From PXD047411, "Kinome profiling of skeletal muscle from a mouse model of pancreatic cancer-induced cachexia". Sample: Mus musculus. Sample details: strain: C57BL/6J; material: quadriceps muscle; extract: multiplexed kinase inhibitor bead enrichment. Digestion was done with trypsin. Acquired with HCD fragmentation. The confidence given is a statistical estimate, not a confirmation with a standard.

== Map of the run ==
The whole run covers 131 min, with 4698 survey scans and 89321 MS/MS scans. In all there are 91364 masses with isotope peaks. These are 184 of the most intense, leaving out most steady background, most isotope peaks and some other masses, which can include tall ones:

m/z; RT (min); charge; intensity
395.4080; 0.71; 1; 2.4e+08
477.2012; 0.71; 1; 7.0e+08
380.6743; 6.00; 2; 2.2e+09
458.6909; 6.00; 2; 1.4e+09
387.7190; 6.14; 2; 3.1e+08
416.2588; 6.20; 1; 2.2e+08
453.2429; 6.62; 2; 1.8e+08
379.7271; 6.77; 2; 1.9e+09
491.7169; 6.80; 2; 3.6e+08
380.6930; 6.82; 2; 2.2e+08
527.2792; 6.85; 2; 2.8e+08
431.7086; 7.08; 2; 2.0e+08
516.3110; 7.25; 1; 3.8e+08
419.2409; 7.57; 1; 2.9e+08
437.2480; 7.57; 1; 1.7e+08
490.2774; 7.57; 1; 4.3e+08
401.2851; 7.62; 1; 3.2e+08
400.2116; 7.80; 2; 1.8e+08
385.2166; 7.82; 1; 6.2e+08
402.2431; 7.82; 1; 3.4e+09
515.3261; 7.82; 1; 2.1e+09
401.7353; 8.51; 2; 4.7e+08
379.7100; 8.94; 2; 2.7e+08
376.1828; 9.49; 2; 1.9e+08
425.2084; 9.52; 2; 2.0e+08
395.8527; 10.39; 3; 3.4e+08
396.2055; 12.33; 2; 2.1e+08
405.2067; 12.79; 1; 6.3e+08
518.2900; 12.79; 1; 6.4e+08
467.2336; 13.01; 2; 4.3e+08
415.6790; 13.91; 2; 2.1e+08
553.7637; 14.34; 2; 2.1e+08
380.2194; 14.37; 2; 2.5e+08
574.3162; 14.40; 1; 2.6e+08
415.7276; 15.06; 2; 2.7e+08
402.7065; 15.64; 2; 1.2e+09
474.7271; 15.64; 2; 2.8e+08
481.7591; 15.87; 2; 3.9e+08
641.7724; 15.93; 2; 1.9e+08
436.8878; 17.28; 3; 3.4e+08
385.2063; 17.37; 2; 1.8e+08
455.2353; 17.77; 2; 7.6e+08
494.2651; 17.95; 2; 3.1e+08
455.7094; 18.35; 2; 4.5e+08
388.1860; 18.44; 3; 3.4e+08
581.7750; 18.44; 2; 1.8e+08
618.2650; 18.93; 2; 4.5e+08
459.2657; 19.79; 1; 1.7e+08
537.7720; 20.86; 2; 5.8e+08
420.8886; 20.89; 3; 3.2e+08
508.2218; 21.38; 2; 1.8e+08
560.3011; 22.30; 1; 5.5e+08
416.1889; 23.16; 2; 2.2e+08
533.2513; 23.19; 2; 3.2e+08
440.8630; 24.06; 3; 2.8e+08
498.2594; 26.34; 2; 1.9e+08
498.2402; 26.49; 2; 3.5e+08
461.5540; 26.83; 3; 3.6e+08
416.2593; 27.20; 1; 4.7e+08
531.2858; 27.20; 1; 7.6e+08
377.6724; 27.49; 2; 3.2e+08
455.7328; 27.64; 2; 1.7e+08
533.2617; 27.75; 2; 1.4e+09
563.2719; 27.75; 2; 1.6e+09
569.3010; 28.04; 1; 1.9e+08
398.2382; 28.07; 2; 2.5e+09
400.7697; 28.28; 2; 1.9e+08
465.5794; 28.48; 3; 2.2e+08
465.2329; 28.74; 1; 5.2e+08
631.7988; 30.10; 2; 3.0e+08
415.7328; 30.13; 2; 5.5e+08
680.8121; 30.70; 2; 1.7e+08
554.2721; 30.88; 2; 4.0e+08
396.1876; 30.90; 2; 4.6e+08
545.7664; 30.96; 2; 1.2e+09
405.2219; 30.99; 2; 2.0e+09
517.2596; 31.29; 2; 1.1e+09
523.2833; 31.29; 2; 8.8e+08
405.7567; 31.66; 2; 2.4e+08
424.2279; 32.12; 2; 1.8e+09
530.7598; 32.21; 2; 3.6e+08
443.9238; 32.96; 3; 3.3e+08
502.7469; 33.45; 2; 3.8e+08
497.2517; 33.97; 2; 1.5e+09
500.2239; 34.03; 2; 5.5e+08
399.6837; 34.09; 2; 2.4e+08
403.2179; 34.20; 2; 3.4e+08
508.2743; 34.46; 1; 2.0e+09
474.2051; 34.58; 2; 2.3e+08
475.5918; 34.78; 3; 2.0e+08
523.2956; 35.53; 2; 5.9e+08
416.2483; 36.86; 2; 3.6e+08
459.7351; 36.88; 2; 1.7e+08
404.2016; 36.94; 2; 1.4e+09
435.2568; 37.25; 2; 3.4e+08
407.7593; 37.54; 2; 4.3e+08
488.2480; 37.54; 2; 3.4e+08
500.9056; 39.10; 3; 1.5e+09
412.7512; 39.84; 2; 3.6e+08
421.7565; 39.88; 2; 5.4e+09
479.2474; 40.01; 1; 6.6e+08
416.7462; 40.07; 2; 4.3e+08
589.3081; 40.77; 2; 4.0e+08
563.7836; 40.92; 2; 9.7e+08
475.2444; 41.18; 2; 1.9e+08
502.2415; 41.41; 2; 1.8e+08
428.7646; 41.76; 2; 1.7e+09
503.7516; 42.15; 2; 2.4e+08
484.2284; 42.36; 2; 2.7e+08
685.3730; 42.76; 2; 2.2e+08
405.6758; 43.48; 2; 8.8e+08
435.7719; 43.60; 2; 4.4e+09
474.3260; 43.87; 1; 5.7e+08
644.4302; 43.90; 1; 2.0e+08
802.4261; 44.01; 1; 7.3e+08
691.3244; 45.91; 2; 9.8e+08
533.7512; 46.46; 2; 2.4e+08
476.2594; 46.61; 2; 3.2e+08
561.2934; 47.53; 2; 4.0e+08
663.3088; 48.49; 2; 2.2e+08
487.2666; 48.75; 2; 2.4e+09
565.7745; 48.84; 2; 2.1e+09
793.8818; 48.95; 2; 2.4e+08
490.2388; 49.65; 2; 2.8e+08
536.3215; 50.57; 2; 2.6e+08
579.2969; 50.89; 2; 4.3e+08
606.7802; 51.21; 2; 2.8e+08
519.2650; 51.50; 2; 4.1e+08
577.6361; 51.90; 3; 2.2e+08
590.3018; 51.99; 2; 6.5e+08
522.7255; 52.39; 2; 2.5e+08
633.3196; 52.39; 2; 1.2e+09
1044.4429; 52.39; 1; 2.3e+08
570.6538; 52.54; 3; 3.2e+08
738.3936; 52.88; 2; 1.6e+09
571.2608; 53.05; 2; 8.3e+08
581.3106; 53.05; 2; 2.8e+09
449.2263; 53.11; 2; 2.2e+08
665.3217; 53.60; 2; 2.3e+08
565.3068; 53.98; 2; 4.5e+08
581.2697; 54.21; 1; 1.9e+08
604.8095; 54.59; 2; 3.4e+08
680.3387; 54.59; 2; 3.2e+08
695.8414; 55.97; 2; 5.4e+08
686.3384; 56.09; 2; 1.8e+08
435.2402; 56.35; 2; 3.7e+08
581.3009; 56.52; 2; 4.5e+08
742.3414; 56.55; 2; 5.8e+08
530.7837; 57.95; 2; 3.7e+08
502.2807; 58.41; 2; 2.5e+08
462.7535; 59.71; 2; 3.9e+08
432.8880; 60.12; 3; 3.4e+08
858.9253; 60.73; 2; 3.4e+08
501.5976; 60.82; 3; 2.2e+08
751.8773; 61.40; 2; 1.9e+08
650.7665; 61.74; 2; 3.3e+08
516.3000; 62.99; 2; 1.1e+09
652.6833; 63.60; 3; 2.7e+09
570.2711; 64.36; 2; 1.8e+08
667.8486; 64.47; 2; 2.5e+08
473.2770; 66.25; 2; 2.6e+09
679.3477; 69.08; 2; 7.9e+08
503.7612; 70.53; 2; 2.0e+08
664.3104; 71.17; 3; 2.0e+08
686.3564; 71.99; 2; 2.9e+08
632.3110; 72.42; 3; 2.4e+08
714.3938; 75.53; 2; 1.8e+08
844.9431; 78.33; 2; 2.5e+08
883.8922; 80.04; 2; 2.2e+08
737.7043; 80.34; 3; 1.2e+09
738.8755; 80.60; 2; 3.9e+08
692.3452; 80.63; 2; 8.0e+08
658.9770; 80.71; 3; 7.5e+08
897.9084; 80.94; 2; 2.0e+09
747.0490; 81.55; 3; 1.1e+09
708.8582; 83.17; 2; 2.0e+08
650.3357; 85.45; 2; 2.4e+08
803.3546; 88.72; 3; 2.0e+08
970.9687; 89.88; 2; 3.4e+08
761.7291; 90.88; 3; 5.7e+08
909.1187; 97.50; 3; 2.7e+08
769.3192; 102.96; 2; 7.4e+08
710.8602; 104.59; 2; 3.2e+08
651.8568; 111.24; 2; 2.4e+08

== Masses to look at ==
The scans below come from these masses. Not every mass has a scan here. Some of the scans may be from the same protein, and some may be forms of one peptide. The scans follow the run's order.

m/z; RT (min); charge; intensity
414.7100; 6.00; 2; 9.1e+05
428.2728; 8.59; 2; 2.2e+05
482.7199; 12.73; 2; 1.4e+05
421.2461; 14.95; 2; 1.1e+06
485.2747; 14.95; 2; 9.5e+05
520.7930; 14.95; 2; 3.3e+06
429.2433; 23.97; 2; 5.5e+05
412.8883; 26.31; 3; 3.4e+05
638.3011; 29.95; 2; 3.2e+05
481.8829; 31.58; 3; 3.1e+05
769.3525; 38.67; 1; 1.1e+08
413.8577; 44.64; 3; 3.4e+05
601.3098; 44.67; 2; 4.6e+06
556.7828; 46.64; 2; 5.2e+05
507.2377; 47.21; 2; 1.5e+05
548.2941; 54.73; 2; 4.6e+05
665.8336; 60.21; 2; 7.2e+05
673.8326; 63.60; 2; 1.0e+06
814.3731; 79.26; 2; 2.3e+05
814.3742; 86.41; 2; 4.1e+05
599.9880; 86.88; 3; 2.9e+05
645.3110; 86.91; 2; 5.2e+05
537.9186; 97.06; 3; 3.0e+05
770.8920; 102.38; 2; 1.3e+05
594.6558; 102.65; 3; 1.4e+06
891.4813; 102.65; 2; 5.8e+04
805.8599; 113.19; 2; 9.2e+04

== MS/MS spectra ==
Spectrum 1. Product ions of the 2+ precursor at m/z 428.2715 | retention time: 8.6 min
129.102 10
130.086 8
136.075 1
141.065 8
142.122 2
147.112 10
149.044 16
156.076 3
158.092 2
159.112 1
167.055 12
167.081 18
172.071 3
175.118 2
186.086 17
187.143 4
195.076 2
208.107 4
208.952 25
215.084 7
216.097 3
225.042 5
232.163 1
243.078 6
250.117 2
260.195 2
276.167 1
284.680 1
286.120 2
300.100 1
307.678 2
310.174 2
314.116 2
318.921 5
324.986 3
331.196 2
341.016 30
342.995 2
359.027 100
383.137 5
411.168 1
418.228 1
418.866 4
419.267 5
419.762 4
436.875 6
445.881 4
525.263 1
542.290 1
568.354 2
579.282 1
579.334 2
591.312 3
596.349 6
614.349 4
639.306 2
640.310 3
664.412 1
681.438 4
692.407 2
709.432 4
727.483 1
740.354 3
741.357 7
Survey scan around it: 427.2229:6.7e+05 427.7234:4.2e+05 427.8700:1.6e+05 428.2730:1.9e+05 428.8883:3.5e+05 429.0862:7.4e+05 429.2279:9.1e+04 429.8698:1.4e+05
Peptide call: QTRPILK (90%)
Ions assigned:
m/z 147.11: y1
m/z 129.10: y1-H2O
m/z 130.09: y1-NH3
m/z 596.35: b5
m/z 419.27: parent-H2O++
m/z 709.43: b6
m/z 681.44: a6
m/z 419.76: parent-NH3++
m/z 568.35: a5
m/z 260.20: y2
m/z 692.41: b6-NH3
m/z 727.48: y6

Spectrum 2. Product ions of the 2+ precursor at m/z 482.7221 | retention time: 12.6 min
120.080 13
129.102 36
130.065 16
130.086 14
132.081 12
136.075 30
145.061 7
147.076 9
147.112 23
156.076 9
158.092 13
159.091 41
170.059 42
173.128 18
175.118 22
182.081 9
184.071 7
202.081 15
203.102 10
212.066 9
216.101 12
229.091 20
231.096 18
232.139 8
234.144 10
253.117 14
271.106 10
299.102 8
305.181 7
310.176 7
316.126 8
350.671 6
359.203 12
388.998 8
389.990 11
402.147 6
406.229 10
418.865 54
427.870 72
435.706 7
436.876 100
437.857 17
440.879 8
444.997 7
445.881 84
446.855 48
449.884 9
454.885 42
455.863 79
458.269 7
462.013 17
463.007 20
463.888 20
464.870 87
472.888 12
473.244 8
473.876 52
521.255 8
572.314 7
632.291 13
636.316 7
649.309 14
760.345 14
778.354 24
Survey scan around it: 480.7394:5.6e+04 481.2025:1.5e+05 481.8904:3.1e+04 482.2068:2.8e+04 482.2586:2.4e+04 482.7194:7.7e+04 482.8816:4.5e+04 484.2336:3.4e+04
Peptide call: WEQDTASK (90%)
Ions assigned:
m/z 159.09: imm(W)
m/z 129.10: y1-H2O
m/z 778.35: y7
m/z 147.11: y1
m/z 649.31: y6
m/z 130.09: y1-NH3
m/z 760.35: y7-H2O
m/z 632.29: y6-NH3
m/z 234.14: y2
m/z 406.23: y4
m/z 521.26: y5
m/z 316.13: b2
m/z 305.18: y3

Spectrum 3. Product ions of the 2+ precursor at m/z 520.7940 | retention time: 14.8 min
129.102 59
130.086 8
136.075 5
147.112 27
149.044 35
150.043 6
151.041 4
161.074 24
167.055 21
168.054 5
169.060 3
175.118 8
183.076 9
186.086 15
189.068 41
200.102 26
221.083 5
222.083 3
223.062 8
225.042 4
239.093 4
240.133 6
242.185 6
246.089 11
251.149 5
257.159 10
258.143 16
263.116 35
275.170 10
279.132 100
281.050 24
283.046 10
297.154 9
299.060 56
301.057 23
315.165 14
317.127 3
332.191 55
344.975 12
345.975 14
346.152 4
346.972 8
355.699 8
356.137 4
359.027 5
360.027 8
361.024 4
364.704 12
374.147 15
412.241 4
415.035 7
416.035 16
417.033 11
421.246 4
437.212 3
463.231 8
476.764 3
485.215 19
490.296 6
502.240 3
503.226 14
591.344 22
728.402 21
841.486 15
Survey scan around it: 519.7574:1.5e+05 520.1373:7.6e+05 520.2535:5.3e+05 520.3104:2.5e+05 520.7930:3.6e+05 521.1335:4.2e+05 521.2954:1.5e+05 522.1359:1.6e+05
Peptide call: AQLHTTTLR (90%)
Ions assigned:
m/z 200.10: b2
m/z 591.34: y5
m/z 728.40: y6
m/z 841.49: y7
m/z 364.70: y6++
m/z 183.08: b2-NH3
m/z 175.12: y1
m/z 355.70: y6-H2O++
m/z 490.30: y4
m/z 412.24: y7-H2O++
m/z 421.25: y7++
m/z 476.76: y8-NH3++

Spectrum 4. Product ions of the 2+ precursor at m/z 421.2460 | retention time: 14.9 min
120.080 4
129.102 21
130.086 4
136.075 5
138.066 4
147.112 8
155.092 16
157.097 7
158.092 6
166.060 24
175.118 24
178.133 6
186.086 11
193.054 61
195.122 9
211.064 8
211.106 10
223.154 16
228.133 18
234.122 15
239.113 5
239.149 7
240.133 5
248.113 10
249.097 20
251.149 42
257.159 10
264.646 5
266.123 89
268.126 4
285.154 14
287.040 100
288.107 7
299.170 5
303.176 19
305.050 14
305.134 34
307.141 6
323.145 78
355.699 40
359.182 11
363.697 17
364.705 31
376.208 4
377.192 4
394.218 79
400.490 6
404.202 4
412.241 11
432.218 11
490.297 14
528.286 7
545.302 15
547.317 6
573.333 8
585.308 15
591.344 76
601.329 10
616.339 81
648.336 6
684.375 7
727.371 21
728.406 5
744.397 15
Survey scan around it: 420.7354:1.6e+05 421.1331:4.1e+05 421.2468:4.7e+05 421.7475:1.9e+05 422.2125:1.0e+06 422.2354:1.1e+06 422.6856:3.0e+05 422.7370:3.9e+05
Compared with scan 3, the neutral mass is about 199.10 Da lighter. The two peak together, so the shorter may have broken off the longer in the ion source. Recurring here: that scan's y1, y4, y5, y6 and y6++.
Peptide call: LHTTTLR (95%)
Ions assigned:
m/z 591.34: y5
m/z 251.15: b2
m/z 355.70: y6-H2O++
m/z 364.71: y6++
m/z 175.12: y1
m/z 223.15: a2
m/z 490.30: y4
m/z 412.24: parent-H2O++
m/z 573.33: y5-H2O
m/z 158.09: y1-NH3
m/z 728.41: y6

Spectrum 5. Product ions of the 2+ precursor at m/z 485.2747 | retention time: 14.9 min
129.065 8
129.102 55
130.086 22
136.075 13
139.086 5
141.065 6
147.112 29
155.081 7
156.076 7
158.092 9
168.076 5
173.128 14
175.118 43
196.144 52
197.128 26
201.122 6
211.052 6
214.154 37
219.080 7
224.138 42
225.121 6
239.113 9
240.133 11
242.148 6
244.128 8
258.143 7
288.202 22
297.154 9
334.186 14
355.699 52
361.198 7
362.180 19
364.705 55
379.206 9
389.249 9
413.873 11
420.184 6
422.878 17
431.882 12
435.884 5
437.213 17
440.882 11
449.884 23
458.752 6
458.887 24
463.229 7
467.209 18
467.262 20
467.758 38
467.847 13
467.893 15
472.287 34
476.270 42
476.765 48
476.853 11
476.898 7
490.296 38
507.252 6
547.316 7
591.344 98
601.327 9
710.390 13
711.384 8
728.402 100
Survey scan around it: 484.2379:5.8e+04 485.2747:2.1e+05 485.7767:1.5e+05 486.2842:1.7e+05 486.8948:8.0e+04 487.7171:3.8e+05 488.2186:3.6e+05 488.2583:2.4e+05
Relative to scan 3, this peptide measures about 71.04 Da lighter. The two peak together, so the shorter may have broken off the longer in the ion source. The peaks in common include scan 3's y1, y4, y5, y6 and y6++.
Peptide call: QLHTTTLR (99%)
Ions assigned:
m/z 728.40: y6
m/z 591.34: y5
m/z 364.71: y6++
m/z 355.70: y6-H2O++
m/z 476.77: parent-NH3++
m/z 175.12: y1
m/z 476.27: parent-H2O++
m/z 224.14: b2-H2O
m/z 490.30: y4
m/z 214.15: a2
m/z 472.29: y4-H2O
m/z 288.20: y2
m/z 362.18: b3-NH3
m/z 710.39: y6-H2O
m/z 158.09: y1-NH3
m/z 239.11: int HT
m/z 379.21: b3
m/z 389.25: y3
m/z 361.20: b3-H2O
m/z 463.23: b4-NH3
m/z 225.12: b2-NH3
m/z 242.15: b2

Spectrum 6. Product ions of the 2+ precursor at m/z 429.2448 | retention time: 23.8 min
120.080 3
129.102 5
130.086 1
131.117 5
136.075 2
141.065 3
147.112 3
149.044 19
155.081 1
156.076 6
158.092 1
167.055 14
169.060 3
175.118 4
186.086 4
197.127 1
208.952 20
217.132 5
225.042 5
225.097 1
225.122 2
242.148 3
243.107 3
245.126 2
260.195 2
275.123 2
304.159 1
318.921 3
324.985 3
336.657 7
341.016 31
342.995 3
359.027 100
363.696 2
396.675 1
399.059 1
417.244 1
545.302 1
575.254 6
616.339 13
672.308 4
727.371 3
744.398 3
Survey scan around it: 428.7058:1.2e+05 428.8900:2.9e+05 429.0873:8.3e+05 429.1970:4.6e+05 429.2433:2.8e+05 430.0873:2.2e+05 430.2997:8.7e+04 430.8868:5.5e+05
Peptide call: LQAQLER (90%)
Ions assigned:
m/z 616.34: y5
m/z 175.12: y1
m/z 727.37: y6-NH3
m/z 744.40: y6
m/z 242.15: b2
m/z 363.70: y6-H2O++
m/z 225.12: b2-NH3
m/z 545.30: y4
m/z 158.09: y1-NH3
m/z 417.24: y3
m/z 304.16: y2

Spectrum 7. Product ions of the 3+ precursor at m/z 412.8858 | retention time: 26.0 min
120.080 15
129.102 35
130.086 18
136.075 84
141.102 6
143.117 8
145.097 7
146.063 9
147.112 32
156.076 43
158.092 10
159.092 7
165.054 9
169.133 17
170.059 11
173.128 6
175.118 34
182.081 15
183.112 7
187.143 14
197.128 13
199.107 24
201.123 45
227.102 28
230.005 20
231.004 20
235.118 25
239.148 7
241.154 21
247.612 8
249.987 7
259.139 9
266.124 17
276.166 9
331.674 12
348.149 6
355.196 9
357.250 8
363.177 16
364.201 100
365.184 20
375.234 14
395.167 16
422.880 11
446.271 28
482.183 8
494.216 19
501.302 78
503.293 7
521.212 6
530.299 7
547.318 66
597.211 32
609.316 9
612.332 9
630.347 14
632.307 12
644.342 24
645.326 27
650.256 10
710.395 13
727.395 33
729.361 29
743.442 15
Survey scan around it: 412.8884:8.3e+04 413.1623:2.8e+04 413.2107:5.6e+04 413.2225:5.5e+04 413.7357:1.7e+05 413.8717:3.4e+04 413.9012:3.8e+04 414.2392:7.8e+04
Peptide call: MPHQPVTAVTR (99%)
Ions assigned:
m/z 547.32: y5
m/z 175.12: y1
m/z 446.27: y4
m/z 494.22: b4
m/z 743.44: y7
m/z 375.23: y3
m/z 158.09: y1-NH3
m/z 276.17: y2
m/z 259.14: y2-NH3
m/z 247.61: b4++
m/z 348.15: b3-H2O

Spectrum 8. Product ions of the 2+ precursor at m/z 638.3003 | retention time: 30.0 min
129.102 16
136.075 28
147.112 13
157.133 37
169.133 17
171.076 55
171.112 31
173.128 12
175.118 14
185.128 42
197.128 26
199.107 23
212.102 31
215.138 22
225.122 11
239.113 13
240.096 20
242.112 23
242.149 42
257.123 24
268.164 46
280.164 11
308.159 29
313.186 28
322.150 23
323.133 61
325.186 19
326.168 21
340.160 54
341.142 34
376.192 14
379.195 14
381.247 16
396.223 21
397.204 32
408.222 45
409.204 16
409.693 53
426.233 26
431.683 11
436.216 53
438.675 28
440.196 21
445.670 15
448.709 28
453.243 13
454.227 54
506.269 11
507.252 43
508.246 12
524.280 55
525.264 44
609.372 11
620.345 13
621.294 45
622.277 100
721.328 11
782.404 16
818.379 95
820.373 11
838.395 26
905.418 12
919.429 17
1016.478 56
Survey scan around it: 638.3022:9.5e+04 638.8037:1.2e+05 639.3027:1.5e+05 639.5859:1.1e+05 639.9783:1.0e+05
Peptide call: STAPTPVMDNSR (99%)
Ions assigned:
m/z 818.38: y7
m/z 1016.48: y9
m/z 171.08: b2-H2O
m/z 409.69: y7++
m/z 242.11: b3-H2O
m/z 919.43: y8
m/z 175.12: y1
m/z 376.19: y3
m/z 721.33: y6

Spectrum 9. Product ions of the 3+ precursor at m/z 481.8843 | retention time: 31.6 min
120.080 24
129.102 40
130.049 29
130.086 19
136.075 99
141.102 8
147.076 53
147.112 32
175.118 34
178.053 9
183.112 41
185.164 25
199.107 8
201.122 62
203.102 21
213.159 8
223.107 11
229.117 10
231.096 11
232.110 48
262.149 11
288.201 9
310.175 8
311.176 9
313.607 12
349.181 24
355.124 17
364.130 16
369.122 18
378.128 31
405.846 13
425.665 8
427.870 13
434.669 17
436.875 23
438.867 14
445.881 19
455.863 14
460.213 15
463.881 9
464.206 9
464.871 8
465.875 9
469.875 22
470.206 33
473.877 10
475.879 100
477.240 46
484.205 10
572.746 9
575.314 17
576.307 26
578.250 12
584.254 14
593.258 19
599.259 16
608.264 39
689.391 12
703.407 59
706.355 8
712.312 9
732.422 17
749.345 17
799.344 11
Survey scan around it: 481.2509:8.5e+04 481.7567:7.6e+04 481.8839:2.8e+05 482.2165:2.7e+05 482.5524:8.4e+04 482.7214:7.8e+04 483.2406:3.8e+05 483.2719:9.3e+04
Peptide call: EVASNSELVQSSR + a potassium ion in place of a proton (+37.956 Da) (site open) (90%)
Ions assigned:
m/z 475.88: parent-H2O+++
m/z 201.12: a2
m/z 477.24: y4
m/z 608.26: y11++
m/z 175.12: y1
m/z 576.31: y5
m/z 349.18: y3
m/z 599.26: y11-H2O++
m/z 460.21: y4-NH3
m/z 438.87: y12+++
m/z 405.85: y11+++
m/z 689.39: y6
m/z 262.15: y2
m/z 229.12: b2
m/z 484.21: b5-NH3
m/z 572.75: y10++

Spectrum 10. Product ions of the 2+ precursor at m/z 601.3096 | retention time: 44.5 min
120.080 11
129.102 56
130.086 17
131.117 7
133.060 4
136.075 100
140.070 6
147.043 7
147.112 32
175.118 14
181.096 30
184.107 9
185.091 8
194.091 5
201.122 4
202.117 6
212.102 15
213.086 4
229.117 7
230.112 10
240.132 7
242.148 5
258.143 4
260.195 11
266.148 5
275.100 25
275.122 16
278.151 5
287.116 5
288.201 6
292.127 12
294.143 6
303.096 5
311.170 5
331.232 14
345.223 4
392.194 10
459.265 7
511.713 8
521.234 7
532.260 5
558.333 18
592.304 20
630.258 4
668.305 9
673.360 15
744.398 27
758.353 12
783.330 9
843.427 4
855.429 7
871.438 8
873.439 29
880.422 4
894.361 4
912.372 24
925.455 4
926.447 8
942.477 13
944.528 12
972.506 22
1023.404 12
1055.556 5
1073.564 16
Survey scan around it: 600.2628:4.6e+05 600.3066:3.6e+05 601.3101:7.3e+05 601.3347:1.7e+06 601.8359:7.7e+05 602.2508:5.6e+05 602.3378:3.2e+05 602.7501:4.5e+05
Peptide call: QTVEADVNGLR (99%)
Ions assigned:
m/z 873.44: y8
m/z 744.40: y7
m/z 972.51: y9
m/z 592.30: parent-H2O++
m/z 558.33: y5
m/z 673.36: y6
m/z 212.10: b2-H2O
m/z 175.12: y1
m/z 230.11: b2
m/z 855.43: y8-H2O
m/z 459.27: y4
m/z 202.12: a2
m/z 288.20: y2
m/z 311.17: b3-H2O
m/z 213.09: b2-NH3
m/z 345.22: y3
Probable second peptide in the scan: KEEEELIALK/2 at m/z 601.33, with y1 147.11, b2 258.14, y2 260.20, y3 331.23, b6 758.35, b7 871.44, b8 942.48, y8 944.53, b9 1055.56, y9 1073.56

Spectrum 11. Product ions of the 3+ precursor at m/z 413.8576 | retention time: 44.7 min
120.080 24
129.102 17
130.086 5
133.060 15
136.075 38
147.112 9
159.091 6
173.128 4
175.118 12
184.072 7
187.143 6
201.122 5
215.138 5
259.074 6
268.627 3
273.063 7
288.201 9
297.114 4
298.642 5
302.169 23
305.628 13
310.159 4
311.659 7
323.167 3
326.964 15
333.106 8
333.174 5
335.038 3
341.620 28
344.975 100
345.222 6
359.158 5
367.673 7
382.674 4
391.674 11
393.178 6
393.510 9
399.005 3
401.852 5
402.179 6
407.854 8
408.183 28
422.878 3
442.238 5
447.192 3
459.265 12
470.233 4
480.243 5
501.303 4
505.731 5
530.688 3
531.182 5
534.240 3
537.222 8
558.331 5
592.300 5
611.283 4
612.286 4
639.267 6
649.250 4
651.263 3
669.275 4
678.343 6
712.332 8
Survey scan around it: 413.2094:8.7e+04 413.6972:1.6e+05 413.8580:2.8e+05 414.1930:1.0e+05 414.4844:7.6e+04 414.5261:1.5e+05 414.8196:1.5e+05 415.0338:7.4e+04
Relative to scan 10, this peptide measures about 37.95 Da heavier. Recurring here: scan 10's y1, y2, y3, y4 and y5.
Peptide call: QTVEADVNGLR, carrying a calcium ion in place of two protons (+37.947 Da) at an undetermined site (75%)
Ions assigned:
m/z 408.18: parent-NH3+++
m/z 459.27: y4
m/z 175.12: y1
m/z 391.67: y7++
m/z 288.20: y2
m/z 407.85: parent-H2O+++
m/z 345.22: y3
m/z 442.24: y4-NH3
m/z 505.73: y9++
m/z 558.33: y5
m/z 382.67: y7-H2O++
m/z 447.19: y8-H2O++

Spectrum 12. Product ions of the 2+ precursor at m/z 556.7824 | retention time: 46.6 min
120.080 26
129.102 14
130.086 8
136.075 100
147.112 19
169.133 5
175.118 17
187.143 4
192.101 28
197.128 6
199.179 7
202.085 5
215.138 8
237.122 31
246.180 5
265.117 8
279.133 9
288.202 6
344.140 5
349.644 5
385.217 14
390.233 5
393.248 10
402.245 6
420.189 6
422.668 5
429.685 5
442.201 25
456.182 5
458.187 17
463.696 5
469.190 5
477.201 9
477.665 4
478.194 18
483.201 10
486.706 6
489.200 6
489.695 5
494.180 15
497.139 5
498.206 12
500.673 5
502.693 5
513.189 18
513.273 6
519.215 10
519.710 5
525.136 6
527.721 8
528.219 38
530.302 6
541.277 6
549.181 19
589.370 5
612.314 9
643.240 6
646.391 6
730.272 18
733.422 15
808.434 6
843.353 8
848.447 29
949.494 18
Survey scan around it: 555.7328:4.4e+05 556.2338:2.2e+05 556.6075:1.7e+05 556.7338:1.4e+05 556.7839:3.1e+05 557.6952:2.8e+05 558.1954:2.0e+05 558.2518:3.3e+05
Peptide call: YTDSGPVFVK (99%)
Ions assigned:
m/z 136.08: imm(Y)
m/z 237.12: a2
m/z 848.45: y8
m/z 120.08: imm(F)
m/z 147.11: y1
m/z 949.49: y9
m/z 733.42: y7
m/z 129.10: y1-H2O
m/z 393.25: y3
m/z 130.09: y1-NH3
m/z 265.12: b2
m/z 646.39: y6
m/z 246.18: y2
m/z 589.37: y5

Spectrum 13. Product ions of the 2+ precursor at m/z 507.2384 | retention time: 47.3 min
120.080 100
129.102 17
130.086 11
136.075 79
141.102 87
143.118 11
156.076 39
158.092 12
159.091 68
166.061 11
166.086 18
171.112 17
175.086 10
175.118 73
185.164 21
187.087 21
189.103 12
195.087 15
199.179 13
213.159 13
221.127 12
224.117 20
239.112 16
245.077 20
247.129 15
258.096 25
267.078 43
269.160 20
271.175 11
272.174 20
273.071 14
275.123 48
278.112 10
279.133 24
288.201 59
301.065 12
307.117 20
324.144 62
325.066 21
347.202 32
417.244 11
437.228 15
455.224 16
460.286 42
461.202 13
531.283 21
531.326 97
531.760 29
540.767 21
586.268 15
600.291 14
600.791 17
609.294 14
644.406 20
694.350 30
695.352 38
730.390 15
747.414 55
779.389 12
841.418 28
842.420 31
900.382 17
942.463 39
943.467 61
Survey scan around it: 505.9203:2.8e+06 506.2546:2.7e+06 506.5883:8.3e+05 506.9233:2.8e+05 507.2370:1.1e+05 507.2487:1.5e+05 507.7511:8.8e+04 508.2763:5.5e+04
Peptide call: LGEQMADLH (90%)
Ions assigned:
m/z 156.08: y1
m/z 269.16: y2
m/z 900.38: y8
m/z 171.11: b2
m/z 455.22: y4
m/z 586.27: y5
m/z 143.12: a2

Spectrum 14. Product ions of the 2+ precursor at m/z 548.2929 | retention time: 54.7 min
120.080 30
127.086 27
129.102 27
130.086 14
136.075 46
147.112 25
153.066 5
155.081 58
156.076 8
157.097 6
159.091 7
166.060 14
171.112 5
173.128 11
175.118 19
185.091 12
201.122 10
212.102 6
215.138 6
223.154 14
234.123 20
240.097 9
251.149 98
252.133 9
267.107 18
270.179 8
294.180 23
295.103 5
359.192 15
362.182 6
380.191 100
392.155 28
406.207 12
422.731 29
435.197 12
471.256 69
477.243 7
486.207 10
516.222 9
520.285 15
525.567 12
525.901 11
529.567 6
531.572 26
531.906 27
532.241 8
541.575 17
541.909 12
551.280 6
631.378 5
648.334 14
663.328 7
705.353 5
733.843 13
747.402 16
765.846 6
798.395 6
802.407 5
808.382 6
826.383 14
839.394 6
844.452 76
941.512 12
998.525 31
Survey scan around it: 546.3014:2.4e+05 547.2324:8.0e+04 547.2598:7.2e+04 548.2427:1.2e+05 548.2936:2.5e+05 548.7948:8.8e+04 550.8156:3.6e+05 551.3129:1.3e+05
Peptide call: PGPPGGPIEFK (90%)
Ions assigned:
m/z 844.45: y8
m/z 471.26: y9++
m/z 155.08: b2
m/z 998.53: y10
m/z 120.08: imm(F)
m/z 422.73: y8++
m/z 127.09: a2
m/z 129.10: y1-H2O
m/z 147.11: y1
m/z 294.18: y2
m/z 234.12: b3-H2O
m/z 747.40: y7
m/z 130.09: y1-NH3
m/z 406.21: b5
m/z 941.51: y9
m/z 252.13: b3
m/z 551.28: int PGGPIE
m/z 212.10: int PGG
m/z 802.41: b9

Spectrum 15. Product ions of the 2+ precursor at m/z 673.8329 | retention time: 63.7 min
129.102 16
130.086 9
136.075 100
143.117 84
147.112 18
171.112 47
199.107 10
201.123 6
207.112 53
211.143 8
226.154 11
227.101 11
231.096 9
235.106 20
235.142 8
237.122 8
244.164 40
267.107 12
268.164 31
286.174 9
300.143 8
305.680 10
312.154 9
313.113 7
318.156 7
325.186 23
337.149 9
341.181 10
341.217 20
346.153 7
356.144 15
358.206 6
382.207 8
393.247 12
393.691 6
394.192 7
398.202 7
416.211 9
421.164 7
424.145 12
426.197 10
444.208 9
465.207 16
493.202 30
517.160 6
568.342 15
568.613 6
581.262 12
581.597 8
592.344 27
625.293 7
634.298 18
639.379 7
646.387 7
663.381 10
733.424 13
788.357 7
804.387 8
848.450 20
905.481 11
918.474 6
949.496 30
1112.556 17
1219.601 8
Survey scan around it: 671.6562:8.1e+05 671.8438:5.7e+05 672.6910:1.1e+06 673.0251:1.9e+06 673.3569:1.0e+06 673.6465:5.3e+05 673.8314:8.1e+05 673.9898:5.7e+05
Against scan 12, this peptide measures about 234.10 Da heavier. Shared peaks include that scan's y1, y3, y6, y7, y8 and y9.
Peptide call: AYYTDSGPVFVK (99%)
Ions assigned:
m/z 136.08: imm(Y)
m/z 207.11: a2
m/z 949.50: y9
m/z 235.11: b2
m/z 848.45: y8
m/z 147.11: y1
m/z 1112.56: y10
m/z 129.10: y1-H2O
m/z 733.42: y7
m/z 393.25: y3
m/z 341.18: int SGPV
m/z 130.09: y1-NH3
m/z 416.21: y8-NH3++
m/z 646.39: y6
m/z 358.21: y7-H2O++

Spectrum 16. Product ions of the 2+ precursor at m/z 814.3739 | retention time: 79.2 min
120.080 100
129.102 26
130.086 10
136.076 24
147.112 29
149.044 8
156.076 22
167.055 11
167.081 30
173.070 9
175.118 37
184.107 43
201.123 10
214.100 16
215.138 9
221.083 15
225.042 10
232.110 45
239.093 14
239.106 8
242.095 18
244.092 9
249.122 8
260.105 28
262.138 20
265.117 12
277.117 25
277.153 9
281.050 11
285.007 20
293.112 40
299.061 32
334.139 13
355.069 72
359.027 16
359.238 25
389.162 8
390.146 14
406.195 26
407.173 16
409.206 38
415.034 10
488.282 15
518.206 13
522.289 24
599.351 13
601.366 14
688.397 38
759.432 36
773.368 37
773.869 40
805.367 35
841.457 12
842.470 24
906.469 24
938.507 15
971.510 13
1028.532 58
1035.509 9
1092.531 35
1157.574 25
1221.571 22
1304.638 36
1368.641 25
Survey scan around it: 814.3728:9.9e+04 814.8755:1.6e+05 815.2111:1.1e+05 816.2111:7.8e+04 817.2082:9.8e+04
Peptide call: QMFEGEM[+15.9949]ASLEALR (99%)
Ions assigned:
m/z 120.08: imm(F)
m/z 1028.53: y10-CH4SO
m/z 232.11: a2
m/z 688.40: y6
m/z 175.12: y1
m/z 1304.64: y12-CH4SO
m/z 759.43: y7
m/z 805.37: parent-H2O++
m/z 1092.53: y10
m/z 260.11: b2
m/z 1368.64: y12
m/z 359.24: y3
m/z 1157.57: y11-CH4SO
m/z 906.47: y8
m/z 842.47: y8-CH4SO
m/z 1221.57: y11
m/z 242.10: b2-H2O
m/z 407.17: b3
m/z 488.28: y4
m/z 390.15: b3-NH3
m/z 601.37: y5
m/z 971.51: y9-CH4SO
m/z 334.14: int FEG
m/z 518.21: b4-H2O
m/z 1035.51: y9
m/z 389.16: b3-H2O

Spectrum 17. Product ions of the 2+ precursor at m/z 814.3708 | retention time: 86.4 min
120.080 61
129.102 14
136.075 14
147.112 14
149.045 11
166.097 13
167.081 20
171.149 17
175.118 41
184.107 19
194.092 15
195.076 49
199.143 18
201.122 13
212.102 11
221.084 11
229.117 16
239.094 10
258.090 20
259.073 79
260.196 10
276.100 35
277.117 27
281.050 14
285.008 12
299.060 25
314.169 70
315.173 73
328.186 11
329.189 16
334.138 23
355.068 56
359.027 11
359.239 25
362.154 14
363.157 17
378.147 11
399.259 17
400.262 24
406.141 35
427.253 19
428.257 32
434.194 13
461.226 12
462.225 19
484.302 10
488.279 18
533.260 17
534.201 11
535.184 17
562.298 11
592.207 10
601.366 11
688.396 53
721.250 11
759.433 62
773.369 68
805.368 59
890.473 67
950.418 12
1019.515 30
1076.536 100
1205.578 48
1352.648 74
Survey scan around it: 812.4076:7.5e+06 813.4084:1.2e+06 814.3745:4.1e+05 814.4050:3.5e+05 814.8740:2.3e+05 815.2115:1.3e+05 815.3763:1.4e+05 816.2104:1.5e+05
The same precursor as scan 16, but 7 min later. A modification may sit on another residue here, which would move the fragments between the two sites. Shared peaks include scan 16's y1, y3, y4, y5, y6 and y7.
Peptide call: QM[+15.9949]FEGEMASLEALR (99%)
Ions assigned:
m/z 1076.54: y10
m/z 259.07: b2-NH3
m/z 1352.65: y12
m/z 314.17: int LEA
m/z 890.47: y8
m/z 759.43: y7
m/z 120.08: imm(F)
m/z 805.37: parent-H2O++
m/z 688.40: y6
m/z 1205.58: y11
m/z 175.12: y1
m/z 406.14: b3-NH3
m/z 276.10: b2
m/z 1019.52: y9
m/z 277.12: int FE
m/z 359.24: y3
m/z 334.14: int FEG
m/z 258.09: b2-H2O
m/z 427.25: int LEAL
m/z 488.28: y4
m/z 535.18: b4-NH3
m/z 201.12: int SL
m/z 601.37: y5
m/z 534.20: b4-H2O
m/z 721.25: b6-NH3
m/z 212.10: b2-CH4SO
m/z 592.21: b5-NH3

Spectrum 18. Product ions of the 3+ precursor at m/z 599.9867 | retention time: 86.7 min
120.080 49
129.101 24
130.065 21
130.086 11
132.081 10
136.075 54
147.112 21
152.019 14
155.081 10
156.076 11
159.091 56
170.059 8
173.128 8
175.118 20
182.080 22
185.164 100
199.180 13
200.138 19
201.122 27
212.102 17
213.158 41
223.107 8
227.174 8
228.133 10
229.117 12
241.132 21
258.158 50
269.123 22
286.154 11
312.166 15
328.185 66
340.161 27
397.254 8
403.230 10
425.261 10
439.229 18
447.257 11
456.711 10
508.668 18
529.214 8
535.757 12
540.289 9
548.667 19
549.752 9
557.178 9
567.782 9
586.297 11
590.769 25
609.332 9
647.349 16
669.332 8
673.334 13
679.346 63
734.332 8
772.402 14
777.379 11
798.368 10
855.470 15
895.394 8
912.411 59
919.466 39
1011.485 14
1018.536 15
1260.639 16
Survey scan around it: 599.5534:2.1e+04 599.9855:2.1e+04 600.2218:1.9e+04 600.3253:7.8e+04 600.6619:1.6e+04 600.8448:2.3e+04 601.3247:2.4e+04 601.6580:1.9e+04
Peptide call: VIDLPGGGAVFVM[+15.9949]EHLK (99%)
Ions assigned:
m/z 185.16: a2
m/z 328.19: b3
m/z 679.35: y13++
m/z 120.08: imm(F)
m/z 213.16: b2
m/z 919.47: y7
m/z 340.16: int PGGGA
m/z 129.10: y1-H2O
m/z 269.12: int PGGG
m/z 147.11: y1
m/z 439.23: int PGGGAV
m/z 212.10: int PGG
m/z 1260.64: y12
m/z 647.35: y13-CH4SO++
m/z 1018.54: y8
m/z 855.47: y7-CH4SO
m/z 772.40: y6
m/z 673.33: y5
m/z 130.09: y1-NH3
m/z 228.13: int GAV
m/z 609.33: y5-CH4SO
m/z 397.25: y3

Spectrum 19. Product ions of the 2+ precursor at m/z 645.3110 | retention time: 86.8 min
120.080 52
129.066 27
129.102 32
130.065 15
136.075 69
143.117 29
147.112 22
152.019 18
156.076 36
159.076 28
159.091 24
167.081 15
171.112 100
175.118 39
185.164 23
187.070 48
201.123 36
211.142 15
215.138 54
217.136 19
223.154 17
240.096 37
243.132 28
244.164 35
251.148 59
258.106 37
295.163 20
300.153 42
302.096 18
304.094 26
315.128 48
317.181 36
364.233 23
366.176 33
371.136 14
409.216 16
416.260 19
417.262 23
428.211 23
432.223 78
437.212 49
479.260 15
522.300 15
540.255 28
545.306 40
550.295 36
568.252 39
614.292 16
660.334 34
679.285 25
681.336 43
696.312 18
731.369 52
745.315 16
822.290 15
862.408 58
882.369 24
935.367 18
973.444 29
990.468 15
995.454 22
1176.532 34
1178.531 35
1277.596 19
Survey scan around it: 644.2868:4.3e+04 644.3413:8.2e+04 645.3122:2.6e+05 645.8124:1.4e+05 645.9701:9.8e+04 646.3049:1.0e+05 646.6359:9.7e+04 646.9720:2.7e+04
Relative to scan 13, this peptide measures about 276.15 Da heavier. Shared peaks include that scan's b2. Moved by the same mass: scan 13's y1 to 432.22 (y3 here), y2 to 545.31 (y4 here), y4 to 731.37 (y6 here), y5 to 862.41 (y7 here), y8 to 1176.53 (y10 here).
Peptide call: LGEQMADLHLY (99%)
Ions assigned:
m/z 171.11: b2
m/z 432.22: y3
m/z 136.08: imm(Y)
m/z 862.41: y7
m/z 731.37: y6
m/z 437.21: int ADLH
m/z 315.13: int GEQ
m/z 300.15: b3
m/z 545.31: y4
m/z 660.33: y5
m/z 1176.53: y10
m/z 366.18: int DLH
m/z 973.44: y8-NH3
m/z 143.12: a2
m/z 364.23: int LHL
m/z 428.21: b4
m/z 995.45: b9
m/z 295.16: y2
m/z 745.32: b7
m/z 479.26: int DLHL
m/z 990.47: y8

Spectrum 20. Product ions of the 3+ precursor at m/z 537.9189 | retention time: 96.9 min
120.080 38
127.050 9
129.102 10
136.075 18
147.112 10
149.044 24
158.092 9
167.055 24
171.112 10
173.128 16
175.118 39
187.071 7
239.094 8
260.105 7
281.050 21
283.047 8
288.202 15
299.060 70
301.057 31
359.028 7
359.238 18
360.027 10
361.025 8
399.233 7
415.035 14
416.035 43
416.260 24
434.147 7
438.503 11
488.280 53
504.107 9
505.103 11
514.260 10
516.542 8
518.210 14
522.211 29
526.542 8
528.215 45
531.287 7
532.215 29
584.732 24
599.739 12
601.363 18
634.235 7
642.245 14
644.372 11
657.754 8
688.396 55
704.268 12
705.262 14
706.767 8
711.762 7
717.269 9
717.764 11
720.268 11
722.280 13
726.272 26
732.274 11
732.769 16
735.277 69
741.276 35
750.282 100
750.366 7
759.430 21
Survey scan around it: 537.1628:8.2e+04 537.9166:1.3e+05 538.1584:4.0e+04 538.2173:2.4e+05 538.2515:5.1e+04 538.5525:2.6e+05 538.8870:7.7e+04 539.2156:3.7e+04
Compared with scan 17, this peptide measures about 15.99 Da lighter. Recurring here: scan 17's y1, y3, y4, y5, y6 and y7. Shifted by that mass: that scan's b2 to 260.11.
Peptide call: QMFEGEMASLEALR (99%)
Ions assigned:
m/z 688.40: y6
m/z 488.28: y4
m/z 175.12: y1
m/z 120.08: imm(F)
m/z 759.43: y7
m/z 601.36: y5
m/z 359.24: y3
m/z 288.20: y2
m/z 722.28: b6
m/z 704.27: b6-H2O
m/z 158.09: y1-NH3
m/z 260.11: b2

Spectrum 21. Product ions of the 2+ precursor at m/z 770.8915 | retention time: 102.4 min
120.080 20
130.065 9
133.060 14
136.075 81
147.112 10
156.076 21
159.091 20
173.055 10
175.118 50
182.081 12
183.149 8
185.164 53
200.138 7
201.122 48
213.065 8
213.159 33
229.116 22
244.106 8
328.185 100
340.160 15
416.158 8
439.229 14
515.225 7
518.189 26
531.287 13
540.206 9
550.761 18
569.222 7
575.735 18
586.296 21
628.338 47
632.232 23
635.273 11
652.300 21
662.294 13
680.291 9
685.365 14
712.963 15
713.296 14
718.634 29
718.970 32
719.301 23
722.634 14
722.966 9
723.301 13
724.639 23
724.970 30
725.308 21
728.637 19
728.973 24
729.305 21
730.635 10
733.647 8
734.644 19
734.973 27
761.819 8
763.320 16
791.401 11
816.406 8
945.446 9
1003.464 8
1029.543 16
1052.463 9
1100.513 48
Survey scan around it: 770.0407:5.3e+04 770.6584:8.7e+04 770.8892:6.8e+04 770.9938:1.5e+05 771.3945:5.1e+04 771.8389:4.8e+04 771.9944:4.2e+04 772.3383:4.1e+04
Compared with scan 18, the neutral mass is about 257.17 Da lighter. Shared peaks include that scan's b2 and b3. Shifted by that mass, divided by the ion's charge: that scan's y5 to 416.16 (y3 here), y6 to 515.23 (y4 here), y7 to 662.29 (y5 here), y12 to 1003.46 (y10 here), y13++ to 550.76 (y11++ here).
Peptide call: VIDLPGGGAVFVMEH (99%)
Ions assigned:
m/z 328.19: b3
m/z 185.16: a2
m/z 1100.51: y11
m/z 213.16: b2
m/z 156.08: y1
m/z 120.08: imm(F)
m/z 550.76: y11++
m/z 340.16: int PGGGA
m/z 439.23: int PGGGAV
m/z 662.29: y5
m/z 416.16: y3
m/z 1003.46: y10
m/z 515.23: y4

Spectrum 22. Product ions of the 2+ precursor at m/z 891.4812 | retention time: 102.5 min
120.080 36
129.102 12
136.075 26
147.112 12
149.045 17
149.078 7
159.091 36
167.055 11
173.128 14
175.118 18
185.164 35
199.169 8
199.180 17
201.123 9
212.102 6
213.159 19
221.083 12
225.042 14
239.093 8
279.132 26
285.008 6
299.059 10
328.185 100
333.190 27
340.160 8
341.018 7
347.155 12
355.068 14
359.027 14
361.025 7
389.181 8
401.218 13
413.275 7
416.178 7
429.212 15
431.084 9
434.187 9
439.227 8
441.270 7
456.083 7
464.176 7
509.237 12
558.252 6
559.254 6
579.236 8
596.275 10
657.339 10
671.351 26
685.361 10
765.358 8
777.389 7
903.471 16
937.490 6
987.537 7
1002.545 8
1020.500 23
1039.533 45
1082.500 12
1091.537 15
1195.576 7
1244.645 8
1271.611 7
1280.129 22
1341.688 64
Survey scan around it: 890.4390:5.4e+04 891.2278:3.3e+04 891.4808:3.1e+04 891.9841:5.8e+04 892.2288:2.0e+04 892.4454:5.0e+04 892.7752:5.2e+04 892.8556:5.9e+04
Against scan 18, the neutral mass is about 15.99 Da lighter. The peaks in common include scan 18's b2, b3 and y1. Shifted by that mass, divided by the ion's charge: scan 18's y5 to 657.34, y7 to 903.47, y8 to 1002.55, y12 to 1244.65, y13++ to 671.35.
Peptide call: VIDLPGGGAVFVMEHLK (99%)
Ions assigned:
m/z 328.19: b3
m/z 1341.69: y13
m/z 120.08: imm(F)
m/z 185.16: a2
m/z 671.35: y13++
m/z 213.16: b2
m/z 903.47: y7
m/z 147.11: y1
m/z 129.10: y1-H2O
m/z 657.34: y5
m/z 1002.55: y8
m/z 340.16: int PGGGA
m/z 1244.65: y12
m/z 439.23: int PGGGAV
m/z 441.27: b4
m/z 413.28: a4
m/z 212.10: int PGG

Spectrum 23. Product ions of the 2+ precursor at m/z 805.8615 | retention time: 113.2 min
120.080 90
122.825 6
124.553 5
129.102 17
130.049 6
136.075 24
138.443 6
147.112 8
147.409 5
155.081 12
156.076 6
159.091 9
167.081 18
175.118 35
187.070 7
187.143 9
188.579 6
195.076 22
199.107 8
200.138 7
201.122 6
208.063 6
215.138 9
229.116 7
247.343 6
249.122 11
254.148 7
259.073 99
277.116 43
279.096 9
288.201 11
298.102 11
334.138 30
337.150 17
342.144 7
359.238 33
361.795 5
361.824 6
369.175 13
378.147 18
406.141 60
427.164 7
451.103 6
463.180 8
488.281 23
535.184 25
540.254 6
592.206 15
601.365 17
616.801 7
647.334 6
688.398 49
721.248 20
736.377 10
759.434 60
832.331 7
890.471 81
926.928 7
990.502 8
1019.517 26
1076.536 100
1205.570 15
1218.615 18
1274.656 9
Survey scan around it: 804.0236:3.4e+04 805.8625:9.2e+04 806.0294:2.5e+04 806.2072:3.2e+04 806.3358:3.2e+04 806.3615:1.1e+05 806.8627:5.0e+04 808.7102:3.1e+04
Compared with scan 17, this peptide measures about 17.02 Da lighter. The peaks in common include that scan's y4, y5, y6, y7, y8, y9, y10 and y11.
Peptide call: [-17.0265]-QM[+15.9949]FEGEMASLEALR (99%)
Ions assigned:
m/z 1076.54: y10
m/z 259.07: b2
m/z 120.08: imm(F)
m/z 890.47: y8
m/z 406.14: b3
m/z 759.43: y7
m/z 688.40: y6
m/z 277.12: int FE
m/z 175.12: y1
m/z 359.24: y3
m/z 334.14: int FEG
m/z 1019.52: y9
m/z 535.18: b4
m/z 488.28: y4
m/z 195.08: b2-CH4SO
m/z 721.25: b6
m/z 378.15: a3
m/z 601.37: y5
m/z 1205.57: y11
m/z 592.21: b5
m/z 288.20: y2
m/z 249.12: int FE-CO
m/z 463.18: int FEGE
m/z 187.07: int EG
m/z 342.14: b3-CH4SO
m/z 201.12: int SL

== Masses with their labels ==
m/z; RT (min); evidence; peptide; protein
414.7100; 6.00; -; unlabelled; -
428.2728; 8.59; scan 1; QTRPILK; KRT16 of Homo sapiens (or a close relative), a contaminant
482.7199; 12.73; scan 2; WEQDTASK; Smtnl2
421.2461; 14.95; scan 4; LHTTTLR; Fn3k
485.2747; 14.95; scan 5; QLHTTTLR; Fn3k
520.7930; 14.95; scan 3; AQLHTTTLR; Fn3k
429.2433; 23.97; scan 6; LQAQLER; Smtnl2
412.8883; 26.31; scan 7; MPHQPVTAVTR; Smtnl2
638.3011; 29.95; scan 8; STAPTPVMDNSR; Pdk4
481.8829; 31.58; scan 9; EVASNSELVQSSR + a potassium ion in place of a proton (+37.956 Da) (site open); KRT16 of Homo sapiens (or a close relative), a contaminant
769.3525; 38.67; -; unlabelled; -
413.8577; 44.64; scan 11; QTVEADVNGLR with a calcium ion in place of two protons (+37.947 Da); the site is not settled (uncertain); KRT16 of Homo sapiens (or a close relative), a contaminant, if the peptide is right
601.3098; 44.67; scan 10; QTVEADVNGLR; KRT16 of Homo sapiens (or a close relative), a contaminant
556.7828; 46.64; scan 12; YTDSGPVFVK; Fn3k
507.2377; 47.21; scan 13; LGEQMADLH; Fn3k
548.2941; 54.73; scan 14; PGPPGGPIEFK; -
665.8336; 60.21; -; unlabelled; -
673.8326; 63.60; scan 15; AYYTDSGPVFVK; Fn3k
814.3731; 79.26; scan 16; QMFEGEM[+15.9949]ASLEALR; Fn3k
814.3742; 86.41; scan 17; QM[+15.9949]FEGEMASLEALR; Fn3k
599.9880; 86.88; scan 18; VIDLPGGGAVFVM[+15.9949]EHLK; Fn3k
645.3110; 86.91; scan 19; LGEQMADLHLY; Fn3k
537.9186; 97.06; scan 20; QMFEGEMASLEALR; Fn3k
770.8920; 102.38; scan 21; VIDLPGGGAVFVMEH; Fn3k
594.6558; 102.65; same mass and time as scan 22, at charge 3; VIDLPGGGAVFVMEHLK; Fn3k
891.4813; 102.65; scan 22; VIDLPGGGAVFVMEHLK; Fn3k
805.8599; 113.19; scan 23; [-17.0265]-QM[+15.9949]FEGEMASLEALR; Fn3k

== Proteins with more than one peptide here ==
- Scans 1, 9 and 10: 3 peptides of Keratin, type I cytoskeletal 16 (KRT16, P08779, Homo sapiens), a common contaminant. These scans cover residues 214-224, 318-330 and 454-460 of its 473 residues. Scan 11 may belong here too.
- Scans 2, 6 and 7: 3 peptides of Smoothelin-like protein 2 (Smtnl2, Q8CI12). These scans cover residues 70-76, 188-198 and 318-325 of its 456 residues.
- Scans 3, 4, 5, 12, 13, 15, 16, 17, 18, 19, 20, 21, 22 and 23: 10 peptides of Fructosamine-3-kinase (Fn3k, Q9ER35). These scans cover residues 7-15, 30-41, 50-63, 76-92 and 103-113 of its 309 residues.